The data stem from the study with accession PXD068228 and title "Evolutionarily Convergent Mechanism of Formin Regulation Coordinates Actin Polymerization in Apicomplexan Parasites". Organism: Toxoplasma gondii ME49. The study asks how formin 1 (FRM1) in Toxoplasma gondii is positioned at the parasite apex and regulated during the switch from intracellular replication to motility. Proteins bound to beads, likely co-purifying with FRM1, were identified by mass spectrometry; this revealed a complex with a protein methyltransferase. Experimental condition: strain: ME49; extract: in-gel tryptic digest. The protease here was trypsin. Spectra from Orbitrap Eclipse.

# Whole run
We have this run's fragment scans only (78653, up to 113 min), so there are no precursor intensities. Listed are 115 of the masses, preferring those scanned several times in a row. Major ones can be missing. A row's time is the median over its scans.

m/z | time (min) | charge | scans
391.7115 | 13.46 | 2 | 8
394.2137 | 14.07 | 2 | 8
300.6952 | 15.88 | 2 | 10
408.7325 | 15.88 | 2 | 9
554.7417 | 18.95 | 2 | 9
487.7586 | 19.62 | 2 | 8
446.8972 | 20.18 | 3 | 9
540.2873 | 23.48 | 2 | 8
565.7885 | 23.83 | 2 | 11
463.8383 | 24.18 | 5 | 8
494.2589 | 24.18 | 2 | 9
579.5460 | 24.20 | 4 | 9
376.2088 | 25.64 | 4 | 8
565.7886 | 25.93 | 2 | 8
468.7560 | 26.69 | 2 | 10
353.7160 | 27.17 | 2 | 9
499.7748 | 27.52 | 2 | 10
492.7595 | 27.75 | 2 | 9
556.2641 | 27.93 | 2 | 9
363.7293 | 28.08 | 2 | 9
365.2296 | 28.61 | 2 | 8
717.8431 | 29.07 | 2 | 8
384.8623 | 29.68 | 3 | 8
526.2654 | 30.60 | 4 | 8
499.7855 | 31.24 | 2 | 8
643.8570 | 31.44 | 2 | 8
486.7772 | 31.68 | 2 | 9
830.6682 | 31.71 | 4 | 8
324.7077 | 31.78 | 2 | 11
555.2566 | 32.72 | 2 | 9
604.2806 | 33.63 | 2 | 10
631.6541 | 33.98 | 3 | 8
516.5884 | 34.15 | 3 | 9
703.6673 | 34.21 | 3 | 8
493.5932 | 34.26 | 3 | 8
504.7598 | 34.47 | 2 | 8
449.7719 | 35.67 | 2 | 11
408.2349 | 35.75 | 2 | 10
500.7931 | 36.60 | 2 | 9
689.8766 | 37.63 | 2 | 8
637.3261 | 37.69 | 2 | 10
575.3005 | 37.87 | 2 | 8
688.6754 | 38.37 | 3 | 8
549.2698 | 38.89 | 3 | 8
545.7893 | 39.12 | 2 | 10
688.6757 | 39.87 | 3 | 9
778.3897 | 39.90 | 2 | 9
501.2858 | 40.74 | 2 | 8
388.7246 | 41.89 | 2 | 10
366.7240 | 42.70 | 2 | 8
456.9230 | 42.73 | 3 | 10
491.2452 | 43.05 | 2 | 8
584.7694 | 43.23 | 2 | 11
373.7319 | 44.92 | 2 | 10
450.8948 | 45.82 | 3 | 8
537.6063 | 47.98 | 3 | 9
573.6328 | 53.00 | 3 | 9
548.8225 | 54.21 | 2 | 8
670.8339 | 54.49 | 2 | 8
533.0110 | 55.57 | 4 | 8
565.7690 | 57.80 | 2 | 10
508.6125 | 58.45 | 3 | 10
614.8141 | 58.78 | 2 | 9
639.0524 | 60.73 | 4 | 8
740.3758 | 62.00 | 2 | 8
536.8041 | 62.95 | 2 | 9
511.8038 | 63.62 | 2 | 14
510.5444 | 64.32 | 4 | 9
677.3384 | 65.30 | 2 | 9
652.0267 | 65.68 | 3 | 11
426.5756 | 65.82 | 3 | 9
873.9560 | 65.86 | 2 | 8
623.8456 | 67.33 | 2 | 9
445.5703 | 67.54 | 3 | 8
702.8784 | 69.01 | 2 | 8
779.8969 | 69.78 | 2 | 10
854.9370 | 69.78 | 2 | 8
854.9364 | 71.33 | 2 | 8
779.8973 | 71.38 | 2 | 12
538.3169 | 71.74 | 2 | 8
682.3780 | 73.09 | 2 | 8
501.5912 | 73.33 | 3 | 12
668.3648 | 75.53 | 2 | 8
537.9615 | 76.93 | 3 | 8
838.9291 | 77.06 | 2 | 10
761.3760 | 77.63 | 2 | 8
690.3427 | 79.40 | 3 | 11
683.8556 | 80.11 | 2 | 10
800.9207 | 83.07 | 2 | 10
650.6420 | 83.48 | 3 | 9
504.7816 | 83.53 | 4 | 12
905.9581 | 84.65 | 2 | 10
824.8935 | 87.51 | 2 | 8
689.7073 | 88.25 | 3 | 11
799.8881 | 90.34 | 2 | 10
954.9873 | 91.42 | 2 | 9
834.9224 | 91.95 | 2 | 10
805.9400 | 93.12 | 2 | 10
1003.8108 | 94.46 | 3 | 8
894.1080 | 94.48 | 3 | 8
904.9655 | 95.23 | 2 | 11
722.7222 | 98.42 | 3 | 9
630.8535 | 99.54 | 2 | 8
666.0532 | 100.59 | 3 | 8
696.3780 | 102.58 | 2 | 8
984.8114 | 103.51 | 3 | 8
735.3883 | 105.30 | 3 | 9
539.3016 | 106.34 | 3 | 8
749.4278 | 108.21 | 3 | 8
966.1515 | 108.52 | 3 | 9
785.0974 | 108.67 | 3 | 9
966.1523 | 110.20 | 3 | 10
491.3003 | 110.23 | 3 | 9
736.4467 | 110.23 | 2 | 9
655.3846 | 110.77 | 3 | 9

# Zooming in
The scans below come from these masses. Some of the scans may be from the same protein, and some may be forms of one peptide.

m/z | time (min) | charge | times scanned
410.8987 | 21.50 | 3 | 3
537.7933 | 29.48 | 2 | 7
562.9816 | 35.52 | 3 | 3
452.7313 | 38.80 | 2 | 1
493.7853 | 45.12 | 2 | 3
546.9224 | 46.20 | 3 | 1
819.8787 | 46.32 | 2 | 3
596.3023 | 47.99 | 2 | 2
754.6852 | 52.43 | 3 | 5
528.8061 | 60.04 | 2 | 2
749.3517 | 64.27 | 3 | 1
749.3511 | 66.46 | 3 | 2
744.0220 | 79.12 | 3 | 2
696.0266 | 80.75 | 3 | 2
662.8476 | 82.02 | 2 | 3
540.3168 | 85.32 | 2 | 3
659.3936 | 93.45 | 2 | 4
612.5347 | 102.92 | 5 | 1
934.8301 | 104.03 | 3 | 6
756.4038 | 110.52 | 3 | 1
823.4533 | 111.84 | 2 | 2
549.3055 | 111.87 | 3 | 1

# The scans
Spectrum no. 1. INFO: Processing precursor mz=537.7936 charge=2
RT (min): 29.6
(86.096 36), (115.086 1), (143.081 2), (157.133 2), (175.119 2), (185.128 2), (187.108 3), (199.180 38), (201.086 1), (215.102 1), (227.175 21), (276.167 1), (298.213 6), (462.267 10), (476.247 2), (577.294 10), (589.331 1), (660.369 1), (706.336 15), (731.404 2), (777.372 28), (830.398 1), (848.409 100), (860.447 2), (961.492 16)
Assigned peaks: L/I immonium (86.096), AA-CO internal (115.086), AA internal (143.081), LA-CO internal (157.133), y1+ (175.119), LA internal (185.128), SV internal (187.108), a2+ (199.180), AE internal (201.086), b2+ (227.175), y2+ (276.167), b3+ (298.213), y4+ (462.267), y5+ (577.294), y6+ (706.336), y7+ (777.372), y8-H2O+ (830.398), y8+ (848.409), y9+ (961.492)
Best candidate: ILAAEDSVTR [99%]

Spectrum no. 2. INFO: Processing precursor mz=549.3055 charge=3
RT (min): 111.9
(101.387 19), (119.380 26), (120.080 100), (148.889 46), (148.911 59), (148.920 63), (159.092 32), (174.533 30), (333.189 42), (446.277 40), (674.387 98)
Assigned peaks: W immonium (159.092), y3+ (333.189), y4+ (446.277), y6+ (674.387)
Best candidate: LTMVDLWLDLLTGR [60%]

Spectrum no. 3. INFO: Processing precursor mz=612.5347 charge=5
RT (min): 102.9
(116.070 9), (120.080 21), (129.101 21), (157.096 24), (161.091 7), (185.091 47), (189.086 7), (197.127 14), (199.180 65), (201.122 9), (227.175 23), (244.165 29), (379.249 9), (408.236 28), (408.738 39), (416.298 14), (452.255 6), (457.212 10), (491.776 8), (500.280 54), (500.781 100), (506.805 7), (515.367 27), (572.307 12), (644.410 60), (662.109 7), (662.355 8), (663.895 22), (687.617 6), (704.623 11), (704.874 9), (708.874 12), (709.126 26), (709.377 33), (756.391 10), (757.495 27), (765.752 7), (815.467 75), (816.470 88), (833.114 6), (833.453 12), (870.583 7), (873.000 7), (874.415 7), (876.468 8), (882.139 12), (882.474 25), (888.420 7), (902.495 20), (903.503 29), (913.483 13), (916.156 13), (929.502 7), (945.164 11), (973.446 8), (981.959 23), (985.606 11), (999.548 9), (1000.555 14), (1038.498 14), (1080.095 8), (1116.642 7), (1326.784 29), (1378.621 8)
Assigned peaks: F immonium (120.080), y1-H2O+ (129.101), a2+ (199.180), b2+ (227.175), y6++ (379.249), y3+ (416.298), PLMD internal (457.212), y4+ (515.367), y5+ (644.410), y11++ (663.895), y6+ (757.495), y20+++ (765.752), y22+++ (833.114), y22+++ isotope (833.453), y7+ (870.583), y23+++ (882.139), y23+++ isotope (882.474), y8+ (985.606), y9+ (1116.642), y11+ (1326.784)
Best candidate: ILSTFTTHQATNGTMKPLMDLLEVLRK [99%]

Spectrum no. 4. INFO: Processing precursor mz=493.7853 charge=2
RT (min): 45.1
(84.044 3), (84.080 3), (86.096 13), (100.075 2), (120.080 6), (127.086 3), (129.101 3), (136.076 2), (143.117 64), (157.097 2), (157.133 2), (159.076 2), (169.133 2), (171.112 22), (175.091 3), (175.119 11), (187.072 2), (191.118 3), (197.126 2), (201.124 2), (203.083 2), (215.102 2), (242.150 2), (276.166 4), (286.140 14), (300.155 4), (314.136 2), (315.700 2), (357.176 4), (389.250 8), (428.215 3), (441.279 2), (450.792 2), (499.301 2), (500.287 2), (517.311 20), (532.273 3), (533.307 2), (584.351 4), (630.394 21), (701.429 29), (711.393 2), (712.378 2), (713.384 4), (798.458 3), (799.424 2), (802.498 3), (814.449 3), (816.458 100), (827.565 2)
Assigned peaks: Q-NH3 immonium (84.044), L/I immonium (86.096), a2+ (143.117), DA-CO internal (159.076), b2+ (171.112), y1+ (175.119), DA internal (187.072), VD internal (215.102), LQ internal (242.150), y2+ (276.166), b3+ (286.140), DAL internal (300.155), y5++ (315.700), b4+ (357.176), y3+ (389.250), DALQ internal (428.215), y4-H2O+ (499.301), y4-NH3+ (500.287), y4+ (517.311), y5+ (630.394), y6+ (701.429), y7-NH3+ (799.424), y7+ (816.458)
Best candidate: AVDALQLTR [99%]

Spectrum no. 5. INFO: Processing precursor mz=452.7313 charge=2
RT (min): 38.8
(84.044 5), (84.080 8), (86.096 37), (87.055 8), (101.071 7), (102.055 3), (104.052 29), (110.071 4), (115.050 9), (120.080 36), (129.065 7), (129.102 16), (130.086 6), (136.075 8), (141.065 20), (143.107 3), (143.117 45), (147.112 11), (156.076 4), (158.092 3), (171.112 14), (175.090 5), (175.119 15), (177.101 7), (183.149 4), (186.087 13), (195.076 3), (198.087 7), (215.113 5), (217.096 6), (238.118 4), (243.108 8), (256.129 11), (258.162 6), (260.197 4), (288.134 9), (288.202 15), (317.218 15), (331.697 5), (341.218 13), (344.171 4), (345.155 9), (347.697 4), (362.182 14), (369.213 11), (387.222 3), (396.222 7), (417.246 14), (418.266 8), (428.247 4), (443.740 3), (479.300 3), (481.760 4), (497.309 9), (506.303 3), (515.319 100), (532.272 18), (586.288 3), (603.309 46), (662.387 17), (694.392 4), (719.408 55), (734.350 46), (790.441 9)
Assigned peaks: E-H2O immonium (84.044), L/I immonium (86.096), E immonium (102.055), M immonium (104.052), a2+ (143.117), y1-NH3+ (158.092), b2+ (171.112), y1+ (175.119), y2+ (288.202), y3+ (417.246), y4+ (532.272), y5-NH3+ (586.288), y5+ (603.309), y6+ (734.350)
Best candidate: GLMADEIR [99%]

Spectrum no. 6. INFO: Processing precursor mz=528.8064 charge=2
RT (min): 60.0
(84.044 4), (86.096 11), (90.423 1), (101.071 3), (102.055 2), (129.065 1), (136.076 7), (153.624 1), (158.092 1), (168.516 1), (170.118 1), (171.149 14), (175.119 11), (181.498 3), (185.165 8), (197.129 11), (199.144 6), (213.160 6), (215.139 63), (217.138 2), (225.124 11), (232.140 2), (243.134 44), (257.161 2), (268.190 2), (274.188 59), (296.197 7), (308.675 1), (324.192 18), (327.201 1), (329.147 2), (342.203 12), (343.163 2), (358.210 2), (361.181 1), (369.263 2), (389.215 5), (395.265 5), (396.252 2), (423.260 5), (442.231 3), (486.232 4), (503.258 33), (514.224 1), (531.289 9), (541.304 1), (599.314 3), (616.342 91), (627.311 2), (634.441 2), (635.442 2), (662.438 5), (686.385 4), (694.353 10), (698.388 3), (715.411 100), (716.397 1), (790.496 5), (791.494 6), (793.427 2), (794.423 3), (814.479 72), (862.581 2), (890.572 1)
Assigned peaks: E-H2O immonium (84.044), L/I immonium (86.096), a1+ (102.055), y1-NH3+ (158.092), VV-CO internal (171.149), y1+ (175.119), LV-CO internal (185.165), VV internal (199.144), LV internal (213.160), a2+ (215.139), b2-H2O+ (225.124), b2+ (243.134), y2-NH3+ (257.161), y2+ (274.188), y5++ (308.675), b3-H2O+ (324.192), VLN internal (327.201), NDV internal (329.147), b3+ (342.203), LND internal (343.163), y6++ (358.210), y3+ (389.215), b4-H2O+ (423.260), VLND internal (442.231), y4-NH3+ (486.232), y4+ (503.258), y5-NH3+ (599.314), y5+ (616.342), y6-NH3+ (698.388), y6+ (715.411), y7+ (814.479)
Best candidate: ELVVLNDVR [99%]

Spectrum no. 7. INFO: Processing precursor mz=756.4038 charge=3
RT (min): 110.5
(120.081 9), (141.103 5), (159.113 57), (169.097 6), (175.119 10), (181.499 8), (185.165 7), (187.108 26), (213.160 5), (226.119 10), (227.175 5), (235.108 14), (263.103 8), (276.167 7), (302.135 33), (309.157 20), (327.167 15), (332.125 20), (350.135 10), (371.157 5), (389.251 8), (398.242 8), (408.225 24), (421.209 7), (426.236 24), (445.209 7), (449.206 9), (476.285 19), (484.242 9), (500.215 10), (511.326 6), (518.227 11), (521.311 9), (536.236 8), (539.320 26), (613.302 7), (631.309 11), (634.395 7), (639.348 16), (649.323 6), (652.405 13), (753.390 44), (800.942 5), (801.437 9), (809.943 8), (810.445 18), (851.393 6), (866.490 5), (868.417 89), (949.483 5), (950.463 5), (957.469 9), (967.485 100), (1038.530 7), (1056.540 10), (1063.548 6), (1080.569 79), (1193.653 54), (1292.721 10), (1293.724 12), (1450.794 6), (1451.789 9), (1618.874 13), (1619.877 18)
Assigned peaks: F immonium (120.081), a2+ (159.113), b2-H2O+ (169.097), y1+ (175.119), VI-CO internal (185.165), b2+ (187.108), VI internal (213.160), PAG internal (226.119), IL internal (227.175), FS internal (235.108), DF internal (263.103), y2+ (276.167), b3+ (302.135), PAGT internal (327.167), DFS-H2O internal (332.125), DFS internal (350.135), y3+ (389.251), a4+ (421.209), PAGTV internal (426.236), b4+ (449.206), y4+ (476.285), y8++ (484.242), b5-H2O+ (518.227), b5+ (536.236), PAGTVI internal (539.320), b6-H2O+ (631.309), y5+ (639.348), b6+ (649.323), y6+ (753.390), y15-H2O++ (800.942), y15-NH3++ (801.437), y15++ (809.943), y7-NH3+ (851.393), y16++ (866.490), y7+ (868.417), y8-H2O+ (949.483), y8-NH3+ (950.463), b10-H2O+ (957.469), y8+ (967.485), b11-H2O+ (1056.540), y9-NH3+ (1063.548), y9+ (1080.569), y10+ (1193.653), y11+ (1292.721), y11+ isotope (1293.724), y13+ (1450.794), y13+ isotope (1451.789), y15+ (1618.874), y15+ isotope (1619.877)
Best candidate: SVDFSIPAGTVILVDNYSLTR [99%]

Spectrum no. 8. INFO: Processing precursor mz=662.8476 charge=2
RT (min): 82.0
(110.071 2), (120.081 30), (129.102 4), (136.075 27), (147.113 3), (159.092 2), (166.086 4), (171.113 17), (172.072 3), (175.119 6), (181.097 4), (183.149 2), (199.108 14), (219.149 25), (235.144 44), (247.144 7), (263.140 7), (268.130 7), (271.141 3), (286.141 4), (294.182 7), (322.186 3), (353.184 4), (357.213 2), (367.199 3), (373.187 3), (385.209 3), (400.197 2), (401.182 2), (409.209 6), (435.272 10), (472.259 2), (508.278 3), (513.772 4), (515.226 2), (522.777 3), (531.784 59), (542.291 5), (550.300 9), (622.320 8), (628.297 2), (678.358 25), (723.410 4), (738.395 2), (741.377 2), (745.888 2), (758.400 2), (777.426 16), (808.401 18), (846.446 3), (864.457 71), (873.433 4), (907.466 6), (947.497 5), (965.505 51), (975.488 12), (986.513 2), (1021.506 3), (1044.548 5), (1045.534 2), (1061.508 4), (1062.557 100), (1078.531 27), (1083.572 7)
Assigned peaks: F immonium (120.081), Y immonium (136.075), PT-CO internal (171.113), y1+ (175.119), PT-H2O internal (181.097), PT internal (199.108), a2+ (235.144), b2+ (263.140), PTS-H2O internal (268.130), PTS internal (286.141), y2+ (322.186), VPTS internal (385.209), y3+ (435.272), y9-H2O++ (522.777), y9++ (531.784), y4+ (550.300), PTSVQD internal (628.297), y5+ (678.358), y6+ (777.426), y7-H2O+ (846.446), y7+ (864.457), y8-H2O+ (947.497), y8+ (965.505), y9-H2O+ (1044.548), y9-NH3+ (1045.534), y9+ (1062.557)
Best candidate: YVPTSVQDLFR [99%]
Probable co-eluting peptide: FVGNVWNVDFK (2+), giving y1+ (147.113), b2+ (247.144), y2+ (294.182), y3+ (409.209), y4+ (508.278), y5+ (622.320), y6+ (808.401), y7+ (907.466), y8+ (1021.506), y9+ (1078.531)

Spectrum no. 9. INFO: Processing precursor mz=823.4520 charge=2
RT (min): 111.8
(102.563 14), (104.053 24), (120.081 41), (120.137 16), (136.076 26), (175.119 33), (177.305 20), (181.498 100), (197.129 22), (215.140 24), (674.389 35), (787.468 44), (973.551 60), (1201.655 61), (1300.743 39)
Assigned peaks: M immonium (104.053), y1+ (175.119), b2-H2O+ (197.129), b2+ (215.140), y6+ (674.389), y7+ (787.468), y8+ (973.551), y10+ (1201.655), y11+ (1300.743)
Best candidate: LTMVDLWLDLLTGR [99%]

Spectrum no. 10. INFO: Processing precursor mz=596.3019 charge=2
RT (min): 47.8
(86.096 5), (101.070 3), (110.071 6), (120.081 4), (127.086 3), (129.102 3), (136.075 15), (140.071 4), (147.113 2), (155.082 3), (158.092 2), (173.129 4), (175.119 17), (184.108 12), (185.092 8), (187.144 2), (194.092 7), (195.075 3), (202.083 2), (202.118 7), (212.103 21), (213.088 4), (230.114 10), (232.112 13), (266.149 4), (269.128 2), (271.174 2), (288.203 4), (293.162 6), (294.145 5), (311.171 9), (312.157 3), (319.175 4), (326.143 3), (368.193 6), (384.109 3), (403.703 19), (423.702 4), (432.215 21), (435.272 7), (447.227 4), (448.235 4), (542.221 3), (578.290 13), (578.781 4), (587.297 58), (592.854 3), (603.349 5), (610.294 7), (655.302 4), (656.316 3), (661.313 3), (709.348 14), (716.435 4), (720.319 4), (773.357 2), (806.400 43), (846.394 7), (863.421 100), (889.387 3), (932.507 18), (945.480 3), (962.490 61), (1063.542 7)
Assigned peaks: L/I immonium (86.096), a1+ (101.070), F immonium (120.081), GP-CO internal (127.086), GP internal (155.082), y1-NH3+ (158.092), y1+ (175.119), a2+ (202.118), b2-H2O+ (212.103), b2-NH3+ (213.088), b2+ (230.114), y2-NH3+ (271.174), y2+ (288.203), b3-H2O+ (311.171), b3-NH3+ (312.157), b4-H2O+ (368.193), y6++ (403.703), y7-NH3++ (423.702), y7++ (432.215), y3+ (435.272), precursor-H2O++ (587.297), y5+ (709.348), y6+ (806.400), y7-NH3+ (846.394), y7+ (863.421), y8+ (962.490), y9+ (1063.542)
Best candidate: QTVGPNC(+57.02)FIR [99%]

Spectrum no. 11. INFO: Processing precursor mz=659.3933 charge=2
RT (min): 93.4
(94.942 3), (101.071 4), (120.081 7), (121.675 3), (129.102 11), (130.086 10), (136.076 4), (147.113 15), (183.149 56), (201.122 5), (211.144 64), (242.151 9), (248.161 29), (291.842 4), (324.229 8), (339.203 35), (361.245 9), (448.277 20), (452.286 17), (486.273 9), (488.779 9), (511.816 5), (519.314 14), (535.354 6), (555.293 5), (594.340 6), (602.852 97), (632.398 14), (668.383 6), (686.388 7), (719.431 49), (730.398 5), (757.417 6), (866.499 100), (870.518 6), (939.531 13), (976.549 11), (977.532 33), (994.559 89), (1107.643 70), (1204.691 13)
Assigned peaks: Q immonium (101.071), F immonium (120.081), y1-H2O+ (129.102), y1-NH3+ (130.086), y1+ (147.113), a2+ (183.149), SL internal (201.122), b2+ (211.144), LQ internal (242.151), y2+ (248.161), b3+ (324.229), PLQ internal (339.203), y3+ (361.245), y4+ (448.277), b4+ (452.286), PLQF internal (486.273), y9-H2O++ (488.779), y5+ (519.314), y11-NH3++ (594.340), y11++ (602.852), y6+ (632.398), b6-H2O+ (668.383), b6+ (686.388), y7+ (719.431), y8+ (866.499), b8+ (870.518), b9-H2O+ (939.531), y9-H2O+ (976.549), y9-NH3+ (977.532), y9+ (994.559), y10+ (1107.643), y11+ (1204.691)
Best candidate: LPLQFSLASLTK [99%]

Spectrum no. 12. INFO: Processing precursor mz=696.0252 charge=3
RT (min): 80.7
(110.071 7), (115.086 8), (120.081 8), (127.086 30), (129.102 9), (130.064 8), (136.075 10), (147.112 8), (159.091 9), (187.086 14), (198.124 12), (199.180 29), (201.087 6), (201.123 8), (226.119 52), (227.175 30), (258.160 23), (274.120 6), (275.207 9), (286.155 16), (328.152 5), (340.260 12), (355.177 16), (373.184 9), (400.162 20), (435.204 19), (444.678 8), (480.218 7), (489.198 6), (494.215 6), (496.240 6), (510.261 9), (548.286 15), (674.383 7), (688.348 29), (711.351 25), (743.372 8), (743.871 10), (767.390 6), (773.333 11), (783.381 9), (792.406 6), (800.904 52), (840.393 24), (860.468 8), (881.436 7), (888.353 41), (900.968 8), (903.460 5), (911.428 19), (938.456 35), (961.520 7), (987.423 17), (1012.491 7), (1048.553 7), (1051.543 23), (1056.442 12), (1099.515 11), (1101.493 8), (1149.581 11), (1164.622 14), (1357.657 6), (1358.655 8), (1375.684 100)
Assigned peaks: y1-H2O+ (129.102), y1+ (147.112), W immonium (159.091), a2+ (258.160), y2+ (275.207), b2+ (286.155), PET internal (328.152), b3-H2O+ (355.177), b3+ (373.184), y6+ (674.383), y12++ (688.348), y13-H2O++ (743.372), y13-NH3++ (743.871), y14++ (800.904), y7+ (860.468), y16++ (900.968), y8+ (961.520), y9+ (1048.553), y10+ (1149.581), y12-H2O+ (1357.657), y12-NH3+ (1358.655), y12+ (1375.684)
Best candidate: VWSLPQPETSTWLNGDKK [99%]
Probable co-eluting peptide: DFHPFEDVSTAEYLC(+57.02)QK (3+), giving b3+ (400.162), y3+ (435.204), y4+ (548.286), y5+ (711.351), y6+ (840.393), b7+ (888.353), y7+ (911.428), b8+ (987.423), y9+ (1099.515)

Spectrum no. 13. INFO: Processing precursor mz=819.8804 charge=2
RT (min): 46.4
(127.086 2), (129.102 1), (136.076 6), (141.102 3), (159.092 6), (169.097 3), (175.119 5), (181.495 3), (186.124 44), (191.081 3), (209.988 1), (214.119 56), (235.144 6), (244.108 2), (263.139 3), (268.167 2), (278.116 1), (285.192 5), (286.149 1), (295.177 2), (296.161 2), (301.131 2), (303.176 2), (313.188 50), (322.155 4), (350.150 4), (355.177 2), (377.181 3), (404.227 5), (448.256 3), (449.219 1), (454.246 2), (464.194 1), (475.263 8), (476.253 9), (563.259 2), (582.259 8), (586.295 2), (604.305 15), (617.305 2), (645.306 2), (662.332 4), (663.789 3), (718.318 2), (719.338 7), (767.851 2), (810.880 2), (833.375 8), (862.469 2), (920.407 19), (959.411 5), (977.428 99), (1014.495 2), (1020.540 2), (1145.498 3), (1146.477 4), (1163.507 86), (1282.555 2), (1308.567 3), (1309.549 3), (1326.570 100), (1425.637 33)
Assigned peaks: Y immonium (136.076), W immonium (159.092), y1+ (175.119), a2+ (186.124), b2+ (214.119), VY-CO internal (235.144), WG internal (244.108), VY internal (263.139), a3+ (285.192), y2-NH3+ (286.149), b3-H2O+ (295.177), b3-NH3+ (296.161), y2+ (303.176), b3+ (313.188), YW-CO internal (322.155), YW internal (350.150), y3+ (404.227), a4+ (448.256), VYW internal (449.219), y4+ (475.263), b4+ (476.253), y10++ (582.259), y5-H2O+ (586.295), y5+ (604.305), b5-NH3+ (645.306), b5+ (662.332), y11++ (663.789), precursor-H2O++ (810.880), y7+ (833.375), y8+ (920.407), y9-H2O+ (959.411), y9+ (977.428), y10-H2O+ (1145.498), b10-H2O+ (1146.477), y10+ (1163.507), y11-H2O+ (1308.567), y11-NH3+ (1309.549), y11+ (1326.570), y12+ (1425.637)
Best candidate: NVVYWGSNDEATQR [99%]

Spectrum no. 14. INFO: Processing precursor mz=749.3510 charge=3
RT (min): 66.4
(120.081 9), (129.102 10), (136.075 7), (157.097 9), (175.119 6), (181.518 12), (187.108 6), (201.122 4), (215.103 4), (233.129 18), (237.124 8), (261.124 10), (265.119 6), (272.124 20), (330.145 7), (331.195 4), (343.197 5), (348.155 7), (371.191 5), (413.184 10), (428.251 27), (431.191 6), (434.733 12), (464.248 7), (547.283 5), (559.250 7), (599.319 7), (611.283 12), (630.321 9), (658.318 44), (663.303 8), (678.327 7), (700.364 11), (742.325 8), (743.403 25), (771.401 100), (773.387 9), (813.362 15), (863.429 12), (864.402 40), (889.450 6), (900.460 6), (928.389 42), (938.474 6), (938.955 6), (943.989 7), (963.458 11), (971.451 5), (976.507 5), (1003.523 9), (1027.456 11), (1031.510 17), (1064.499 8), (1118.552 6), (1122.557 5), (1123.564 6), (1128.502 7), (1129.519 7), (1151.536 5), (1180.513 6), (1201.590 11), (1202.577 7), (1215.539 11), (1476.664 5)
Assigned peaks: GV-CO internal (129.102), Y immonium (136.075), GV internal (157.097), y1+ (175.119), VD-CO internal (187.108), TV internal (201.122), VD internal (215.103), PY-CO internal (233.129), PY internal (261.124), PYS-H2O internal (330.145), PYS internal (348.155), b8++ (434.733), y4+ (464.248), y5-CH4SO+ (547.283), b5+ (559.250), y5+ (611.283), a6+ (630.321), b6+ (658.318), PYSTVD internal (663.303), y6-CH4SO+ (678.327), y6+ (742.325), a7+ (743.403), b7+ (771.401), y7+ (813.362), y16-NH3++ (864.402), y8+ (928.389), y9-CH4SO+ (963.458), a9+ (1003.523), y9+ (1027.456), b9+ (1031.510), b10+ (1118.552), y10+ (1128.502), y11-CH4SO+ (1151.536), b11-H2O+ (1201.590), b11-NH3+ (1202.577), y11+ (1215.539)
Best candidate: RDETGVLPYSTVDAMM(+15.99)TTSR [95%]

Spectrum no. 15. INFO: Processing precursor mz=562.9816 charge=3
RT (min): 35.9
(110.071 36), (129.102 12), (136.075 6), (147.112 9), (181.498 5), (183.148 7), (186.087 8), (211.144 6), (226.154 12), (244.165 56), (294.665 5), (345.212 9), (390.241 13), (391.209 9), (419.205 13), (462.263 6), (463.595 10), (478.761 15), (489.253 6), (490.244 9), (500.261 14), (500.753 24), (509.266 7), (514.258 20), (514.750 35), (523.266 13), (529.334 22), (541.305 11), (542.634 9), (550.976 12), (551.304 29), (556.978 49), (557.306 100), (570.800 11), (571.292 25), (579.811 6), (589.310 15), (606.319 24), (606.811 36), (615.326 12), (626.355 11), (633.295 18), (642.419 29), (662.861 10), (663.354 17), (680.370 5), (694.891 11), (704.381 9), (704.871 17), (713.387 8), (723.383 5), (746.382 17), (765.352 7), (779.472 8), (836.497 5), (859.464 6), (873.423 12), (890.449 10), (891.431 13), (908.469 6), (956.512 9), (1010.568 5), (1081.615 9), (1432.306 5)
Assigned peaks: H immonium (110.071), y1-H2O+ (129.102), y1+ (147.112), b2+ (186.087), y2-H2O+ (226.154), y2+ (244.165), b6-H2O++ (294.665), y3+ (345.212), y7++ (390.241), b4-NH3+ (419.205), y9++ (462.263), y14+++ (463.595), b5-H2O+ (489.253), b5-NH3+ (490.244), b11-H2O++ (514.258), b11-NH3++ (514.750), b11++ (523.266), y5+ (529.334), y11++ (541.305), precursor-H2O+++ (556.978), precursor-NH3+++ (557.306), b12-H2O++ (570.800), b12-NH3++ (571.292), b12++ (579.811), b6-NH3+ (589.310), b13-H2O++ (606.319), b13-NH3++ (606.811), b13++ (615.326), y13++ (626.355), y6+ (642.419), b14-H2O++ (662.861), b14-NH3++ (663.354), y14++ (694.891), b15-H2O++ (713.387), b8-H2O+ (746.382), y7+ (779.472), y8+ (836.497), b10-H2O+ (890.449), b10-NH3+ (891.431), b10+ (908.469), y10+ (1010.568), y11+ (1081.615)
Best candidate: QGLHAVASSGHLALTPK [99%]

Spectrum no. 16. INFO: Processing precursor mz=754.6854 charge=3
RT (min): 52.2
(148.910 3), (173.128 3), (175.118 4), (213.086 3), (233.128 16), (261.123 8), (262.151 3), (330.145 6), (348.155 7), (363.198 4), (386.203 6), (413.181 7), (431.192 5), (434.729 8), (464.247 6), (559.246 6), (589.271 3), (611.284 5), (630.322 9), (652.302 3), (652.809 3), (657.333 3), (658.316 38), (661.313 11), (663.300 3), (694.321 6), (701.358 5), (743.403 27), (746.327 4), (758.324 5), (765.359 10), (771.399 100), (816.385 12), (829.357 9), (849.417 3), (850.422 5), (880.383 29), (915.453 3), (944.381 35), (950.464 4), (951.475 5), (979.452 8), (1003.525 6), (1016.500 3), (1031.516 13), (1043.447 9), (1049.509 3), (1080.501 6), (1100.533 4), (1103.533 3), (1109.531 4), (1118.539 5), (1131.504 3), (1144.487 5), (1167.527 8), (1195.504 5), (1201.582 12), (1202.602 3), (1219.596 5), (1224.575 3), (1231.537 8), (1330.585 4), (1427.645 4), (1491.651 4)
Against scan 14, the neutral mass is about 16.00 Da heavier. Shared peaks include scan 14's b6+, b7+, b8++, b9+, b10+, y1+, y4+ and y5+. Shifted by that mass: that scan's y6+ to 758.324, y7+ to 829.357, y8+ to 944.381, y9+ to 1043.447, y10+ to 1144.487.
Assigned peaks: y1+ (175.118), PY-CO internal (233.128), PY internal (261.123), y2+ (262.151), PYS-H2O internal (330.145), PYS internal (348.155), y3+ (363.198), b7++ (386.203), b8++ (434.729), y4+ (464.247), b5+ (559.246), y5+ (611.284), a6+ (630.322), b6+ (658.316), PYSTVD internal (663.300), y6-CH4SO+ (694.321), a7+ (743.403), y13++ (746.327), y6+ (758.324), y7-CH4SO+ (765.359), b7+ (771.399), y7+ (829.357), y8-CH4SO+ (880.383), y8+ (944.381), y9-CH4SO+ (979.452), a9+ (1003.525), b9+ (1031.516), y9+ (1043.447), y10-CH4SO+ (1080.501), b10-H2O+ (1100.533), b10+ (1118.539), y10+ (1144.487), y11-CH4SO+ (1167.527), b11-H2O+ (1201.582), b11+ (1219.596), y11+ (1231.537), y13-CH4SO+ (1427.645), y13+ (1491.651)
Best candidate: RDETGVLPYSTVDAM(+15.99)M(+15.99)TTSR [99%]

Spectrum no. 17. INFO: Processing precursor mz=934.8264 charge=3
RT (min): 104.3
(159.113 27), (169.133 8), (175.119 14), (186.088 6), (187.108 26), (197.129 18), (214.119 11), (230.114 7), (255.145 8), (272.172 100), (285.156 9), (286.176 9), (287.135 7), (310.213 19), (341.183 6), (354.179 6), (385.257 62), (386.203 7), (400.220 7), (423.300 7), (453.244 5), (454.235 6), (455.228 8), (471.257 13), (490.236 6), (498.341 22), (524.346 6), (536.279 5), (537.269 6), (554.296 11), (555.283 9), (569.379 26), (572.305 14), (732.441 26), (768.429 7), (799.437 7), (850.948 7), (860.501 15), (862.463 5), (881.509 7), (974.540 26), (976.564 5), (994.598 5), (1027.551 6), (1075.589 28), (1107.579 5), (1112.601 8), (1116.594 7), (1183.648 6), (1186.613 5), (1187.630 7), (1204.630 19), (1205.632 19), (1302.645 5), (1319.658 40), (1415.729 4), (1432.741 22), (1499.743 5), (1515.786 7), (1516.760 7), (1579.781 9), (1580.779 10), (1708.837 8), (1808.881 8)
Assigned peaks: a2+ (159.113), PV-CO internal (169.133), y1+ (175.119), NA internal (186.088), b2+ (187.108), PV internal (197.129), VN internal (214.119), TQ internal (230.114), y2-NH3+ (255.145), y2+ (272.172), VNA internal (285.156), b3+ (286.176), NAT internal (287.135), PVI internal (310.213), y3+ (385.257), VNAT internal (386.203), b4+ (400.220), PVIL internal (423.300), b5-H2O+ (453.244), b5-NH3+ (454.235), b5+ (471.257), LTQM(+15.99) internal (490.236), y4+ (498.341), PVILT internal (524.346), b6-H2O+ (554.296), b6-NH3+ (555.283), y5+ (569.379), b6+ (572.305), y6+ (732.441), b8+ (768.429), y7+ (860.501), b9+ (881.509), y8+ (974.540), b10+ (994.598), y9+ (1075.589), y19-NH3++ (1107.579), y10-H2O+ (1186.613), y10+ (1204.630), y10+ isotope (1205.632), y11-NH3+ (1302.645), y11+ (1319.658), y12-NH3+ (1415.729), y12+ (1432.741), y13-CH4SO+ (1515.786), y13+ (1579.781), y13+ isotope (1580.779), y15+ (1808.881)
Best candidate: SVVNATPVILTQM(+15.99)LDETNQYALLPR [99%]

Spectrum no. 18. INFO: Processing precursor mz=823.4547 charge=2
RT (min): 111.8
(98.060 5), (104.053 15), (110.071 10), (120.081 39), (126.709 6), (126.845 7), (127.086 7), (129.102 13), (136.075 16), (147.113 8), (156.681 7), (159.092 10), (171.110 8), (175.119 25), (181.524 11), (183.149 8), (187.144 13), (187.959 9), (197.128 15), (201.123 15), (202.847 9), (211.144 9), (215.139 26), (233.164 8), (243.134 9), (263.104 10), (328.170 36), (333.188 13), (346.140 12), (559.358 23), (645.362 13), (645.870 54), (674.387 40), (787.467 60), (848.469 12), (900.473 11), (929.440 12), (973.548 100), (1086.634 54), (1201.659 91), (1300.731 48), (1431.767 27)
The same precursor as scan 9 and at about the same time. The peaks in common include scan 9's b2+, y1+, y6+, y7+, y8+, y10+ and y11+.
Assigned peaks: M immonium (104.053), W immonium (159.092), y1+ (175.119), a2+ (187.144), b2-H2O+ (197.128), b2+ (215.139), b3-H2O+ (328.170), y3+ (333.188), y5+ (559.358), y6+ (674.387), y7+ (787.467), y8+ (973.548), y9+ (1086.634), y10+ (1201.659), y11+ (1300.731), y12+ (1431.767)
Best candidate: LTMVDLWLDLLTGR [99%]

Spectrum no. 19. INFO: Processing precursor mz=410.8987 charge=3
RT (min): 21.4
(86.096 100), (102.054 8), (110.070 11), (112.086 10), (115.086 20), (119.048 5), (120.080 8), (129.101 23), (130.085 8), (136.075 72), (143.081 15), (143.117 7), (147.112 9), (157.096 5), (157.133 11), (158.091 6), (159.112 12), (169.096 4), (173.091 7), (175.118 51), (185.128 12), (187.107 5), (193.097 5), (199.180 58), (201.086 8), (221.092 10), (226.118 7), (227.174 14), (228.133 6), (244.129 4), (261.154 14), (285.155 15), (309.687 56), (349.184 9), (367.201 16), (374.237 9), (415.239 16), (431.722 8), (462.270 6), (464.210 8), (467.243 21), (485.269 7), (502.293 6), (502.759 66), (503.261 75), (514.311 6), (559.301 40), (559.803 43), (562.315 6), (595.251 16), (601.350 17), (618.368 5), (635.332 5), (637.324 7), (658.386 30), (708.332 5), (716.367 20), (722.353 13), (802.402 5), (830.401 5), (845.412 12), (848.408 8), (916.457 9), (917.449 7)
Compared with scan 1, the neutral mass is about 156.10 Da heavier. Recurring here: that scan's b2+ and y1+. Moved by the same mass: that scan's y4+ to 618.368 (y5+ here).
Assigned peaks: L/I immonium (86.096), E immonium (102.054), R-NH3 immonium (112.086), AA-CO internal (115.086), AA internal (143.081), LA-CO internal (157.133), y1-NH3+ (158.091), SV-CO internal (159.112), SV-H2O internal (169.096), AE-CO internal (173.091), y1+ (175.118), LA internal (185.128), SV internal (187.107), a2+ (199.180), AE internal (201.086), b2+ (227.174), y5++ (309.687), y6++ (367.201), y3-NH3+ (415.239), y7++ (431.722), y8++ (467.243), y9++ (502.759), y9++ isotope (503.261), y4-NH3+ (514.311), y10++ (559.301), y10++ isotope (559.803), y5+ (618.368), y6-NH3+ (716.367), y7-NH3+ (845.412)
Best candidate: ILAAEDSVTRR [99%]

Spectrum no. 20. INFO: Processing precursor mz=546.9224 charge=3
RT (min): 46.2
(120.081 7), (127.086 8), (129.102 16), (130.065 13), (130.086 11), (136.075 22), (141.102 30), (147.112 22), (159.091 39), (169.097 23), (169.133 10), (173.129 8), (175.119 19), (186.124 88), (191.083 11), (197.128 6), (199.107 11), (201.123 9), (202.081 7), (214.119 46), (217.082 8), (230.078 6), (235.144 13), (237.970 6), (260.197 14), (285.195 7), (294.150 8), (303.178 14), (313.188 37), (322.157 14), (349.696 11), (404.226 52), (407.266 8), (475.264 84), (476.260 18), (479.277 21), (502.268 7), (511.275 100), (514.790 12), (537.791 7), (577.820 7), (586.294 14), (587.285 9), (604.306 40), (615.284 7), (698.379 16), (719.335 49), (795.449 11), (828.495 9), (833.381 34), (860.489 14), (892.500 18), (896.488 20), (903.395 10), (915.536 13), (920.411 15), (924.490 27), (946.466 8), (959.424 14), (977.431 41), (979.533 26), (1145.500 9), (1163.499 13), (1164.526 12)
Same neutral mass as scan 13, at another charge and at about the same time. Recurring here: that scan's y1+, y2+, y3+, y4+, y5+, y7+, y9+ and y10+.
Assigned peaks: Y immonium (136.075), W immonium (159.091), y1+ (175.119), a2+ (186.124), SN internal (202.081), b2+ (214.119), ND internal (230.078), a3+ (285.195), y2+ (303.178), b3+ (313.188), y3+ (404.226), y4+ (475.264), y5-H2O+ (586.294), y5-NH3+ (587.285), y5+ (604.306), y6+ (719.335), y7+ (833.381), b8-NH3+ (903.395), y9-H2O+ (959.424), y9+ (977.431), y10-H2O+ (1145.500), y10+ (1163.499)
Best candidate: NVVYWGSNDEATQR [99%]
Probable co-eluting peptide: APEM(+15.99)QIFLK (2+), giving y1+ (147.112), b2+ (169.097), y2+ (260.197), y3+ (407.266), y6+ (795.449), y7+ (924.490), b8+ (946.466)

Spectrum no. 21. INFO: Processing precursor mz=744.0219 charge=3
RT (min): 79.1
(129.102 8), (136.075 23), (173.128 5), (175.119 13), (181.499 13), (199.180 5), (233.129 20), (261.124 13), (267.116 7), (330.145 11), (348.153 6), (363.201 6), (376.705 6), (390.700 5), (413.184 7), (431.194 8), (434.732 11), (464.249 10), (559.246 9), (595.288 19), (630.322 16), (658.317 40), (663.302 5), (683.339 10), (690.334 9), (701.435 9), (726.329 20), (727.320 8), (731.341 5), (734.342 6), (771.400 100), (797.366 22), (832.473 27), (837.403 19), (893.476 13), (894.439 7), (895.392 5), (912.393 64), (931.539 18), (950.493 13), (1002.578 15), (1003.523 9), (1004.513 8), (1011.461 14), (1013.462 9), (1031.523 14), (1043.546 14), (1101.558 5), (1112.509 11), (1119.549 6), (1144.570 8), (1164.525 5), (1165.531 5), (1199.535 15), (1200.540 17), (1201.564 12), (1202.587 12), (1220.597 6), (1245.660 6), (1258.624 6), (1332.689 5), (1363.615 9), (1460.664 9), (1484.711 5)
Compared with scan 14, the neutral mass is about 15.99 Da lighter. Shared peaks include scan 14's b5+, b6+, b7+, b8++, b9+, y1+ and y4+. Moved by the same mass: that scan's y5+ to 595.288, y6+ to 726.329, y7+ to 797.366, y8+ to 912.393, y9+ to 1011.461.
Assigned peaks: Y immonium (136.075), y1+ (175.119), PY-CO internal (233.129), PY internal (261.124), y3+ (363.201), b8++ (434.732), y4+ (464.249), b5+ (559.246), y5+ (595.288), a6+ (630.322), b6+ (658.317), PYSTVD internal (663.302), y6+ (726.329), b7+ (771.400), y7+ (797.366), y8+ (912.393), a9+ (1003.523), y9+ (1011.461), b9+ (1031.523), y10+ (1112.509), y11+ (1199.535), y11+ isotope (1200.540)
Best candidate: RDETGVLPYSTVDAMMTTSR [99%]

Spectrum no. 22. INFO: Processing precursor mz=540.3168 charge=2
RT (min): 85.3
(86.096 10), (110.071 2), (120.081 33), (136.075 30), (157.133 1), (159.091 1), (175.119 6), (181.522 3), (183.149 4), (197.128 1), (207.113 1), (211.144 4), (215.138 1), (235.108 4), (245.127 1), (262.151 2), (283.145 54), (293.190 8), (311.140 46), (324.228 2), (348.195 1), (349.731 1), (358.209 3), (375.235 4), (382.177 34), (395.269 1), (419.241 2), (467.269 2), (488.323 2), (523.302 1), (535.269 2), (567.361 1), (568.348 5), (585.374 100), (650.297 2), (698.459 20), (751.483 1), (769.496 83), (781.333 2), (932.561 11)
Assigned peaks: L/I immonium (86.096), F immonium (120.081), Y immonium (136.075), y1+ (175.119), LP-CO internal (183.149), YA-CO internal (207.113), LP internal (211.144), YA internal (235.108), y2-NH3+ (245.127), y2+ (262.151), a2+ (283.145), y5++ (293.190), b2+ (311.140), LPI internal (324.228), YAL internal (348.195), y6++ (349.731), y3-NH3+ (358.209), y3+ (375.235), b3+ (382.177), ALPI internal (395.269), y4+ (488.323), y5-H2O+ (567.361), y5-NH3+ (568.348), y5+ (585.374), y6+ (698.459), y7-H2O+ (751.483), y7+ (769.496), y8+ (932.561)
Best candidate: FYALPILSR [99%]

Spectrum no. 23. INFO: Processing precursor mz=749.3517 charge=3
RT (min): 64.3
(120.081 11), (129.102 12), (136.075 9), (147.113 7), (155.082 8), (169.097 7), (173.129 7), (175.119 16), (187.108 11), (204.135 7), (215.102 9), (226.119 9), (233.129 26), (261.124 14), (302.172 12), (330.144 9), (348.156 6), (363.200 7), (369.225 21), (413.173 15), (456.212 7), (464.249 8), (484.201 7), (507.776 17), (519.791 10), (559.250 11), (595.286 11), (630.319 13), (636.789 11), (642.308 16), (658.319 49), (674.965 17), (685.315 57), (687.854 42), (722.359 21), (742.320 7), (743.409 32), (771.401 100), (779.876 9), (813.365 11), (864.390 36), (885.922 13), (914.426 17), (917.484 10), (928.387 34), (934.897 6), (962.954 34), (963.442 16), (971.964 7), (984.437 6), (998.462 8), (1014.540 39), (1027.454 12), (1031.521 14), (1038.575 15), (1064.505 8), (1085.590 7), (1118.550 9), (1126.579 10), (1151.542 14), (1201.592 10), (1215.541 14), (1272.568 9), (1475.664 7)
Same precursor as scan 14, but 2 min earlier. A modification may sit on another residue here, which would move the fragments between the two sites. The peaks in common include scan 14's b10+, y1+, y4+, y6+, y7+, y8+, y9+ and y11+.
Assigned peaks: Y immonium (136.075), y1+ (175.119), PYS-H2O internal (330.144), PYS internal (348.156), y3+ (363.200), y4+ (464.249), b5+ (559.250), y5+ (595.286), a6+ (630.319), b6+ (658.319), y6+ (742.320), a7+ (743.409), b7+ (771.401), y7+ (813.365), y8-CH4SO+ (864.390), y17-H2O++ (914.426), y8+ (928.387), b18-NH3++ (984.437), y9+ (1027.454), b9+ (1031.521), y10-CH4SO+ (1064.505), b10+ (1118.550), y11-CH4SO+ (1151.542), b11-H2O+ (1201.592), y11+ (1215.541), y13+ (1475.664)
Best candidate: RDETGVLPYSTVDAM(+15.99)MTTSR [90%]; or RDETGVLPYSTVDAMM(+15.99)TTSR [5%]
Localization is not certain.

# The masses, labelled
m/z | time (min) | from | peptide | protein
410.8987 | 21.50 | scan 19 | ILAAEDSVTRR | Cytochrome p450 superfamily protein (S8EQL7)
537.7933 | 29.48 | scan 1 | ILAAEDSVTR | Cytochrome p450 superfamily protein (S8EQL7)
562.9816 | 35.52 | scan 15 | QGLHAVASSGHLALTPK | Cytochrome p450 superfamily protein (S8EQL7)
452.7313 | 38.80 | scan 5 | GLMADEIR | Cytochrome p450 superfamily protein (S8EQL7)
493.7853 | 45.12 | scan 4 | AVDALQLTR | Cytochrome p450 superfamily protein (S8EQL7)
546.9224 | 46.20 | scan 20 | NVVYWGSNDEATQR | Cytochrome p450 superfamily protein (S8EQL7)
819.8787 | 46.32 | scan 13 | NVVYWGSNDEATQR | Cytochrome p450 superfamily protein (S8EQL7)
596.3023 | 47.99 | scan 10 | QTVGPNC(+57.02)FIR | Cytochrome p450 superfamily protein (S8EQL7)
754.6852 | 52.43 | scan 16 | RDETGVLPYSTVDAM(+15.99)M(+15.99)TTSR | Cytochrome p450 superfamily protein (S8EQL7)
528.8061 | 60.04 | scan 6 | ELVVLNDVR | Cytochrome p450 superfamily protein (S8EQL7)
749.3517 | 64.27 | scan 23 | RDETGVLPYSTVDAM(+15.99)MTTSR (site uncertain) | Cytochrome p450 superfamily protein (S8EQL7)
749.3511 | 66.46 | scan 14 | RDETGVLPYSTVDAMM(+15.99)TTSR | Cytochrome p450 superfamily protein (S8EQL7)
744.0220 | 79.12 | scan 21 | RDETGVLPYSTVDAMMTTSR | Cytochrome p450 superfamily protein (S8EQL7)
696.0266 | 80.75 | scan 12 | VWSLPQPETSTWLNGDKK | Cytochrome p450 superfamily protein (S8EQL7)
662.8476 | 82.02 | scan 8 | YVPTSVQDLFR | Cytochrome p450 superfamily protein (S8EQL7)
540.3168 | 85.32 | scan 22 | FYALPILSR | Cytochrome p450 superfamily protein (S8EQL7)
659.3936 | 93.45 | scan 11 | LPLQFSLASLTK | Cytochrome p450 superfamily protein (S8EQL7)
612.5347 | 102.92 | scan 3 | ILSTFTTHQATNGTMKPLMDLLEVLRK | Cytochrome p450 superfamily protein (S8EQL7)
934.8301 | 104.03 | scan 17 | SVVNATPVILTQM(+15.99)LDETNQYALLPR | Cytochrome p450 superfamily protein (S8EQL7)
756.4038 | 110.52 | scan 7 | SVDFSIPAGTVILVDNYSLTR | Cytochrome p450 superfamily protein (S8EQL7)
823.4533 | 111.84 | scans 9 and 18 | LTMVDLWLDLLTGR | Cytochrome p450 superfamily protein (S8EQL7)
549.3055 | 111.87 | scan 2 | LTMVDLWLDLLTGR (uncertain) | Cytochrome p450 superfamily protein (S8EQL7), if the peptide is right

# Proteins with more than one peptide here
- Scans 1, 3, 4, 5, 6, 7, 8, 9, 10, 11, 12, 13, 14, 15, 16, 17, 18, 19, 20, 21, 22 and 23: 17 peptides of Cytochrome p450 superfamily protein (TGME49_315770, S8EQL7). These scans cover residues 13-37, 69-86, 106-127, 184-279, 312-355, 424-432 and 442-462 of its 553 residues. Scan 2 may belong here too.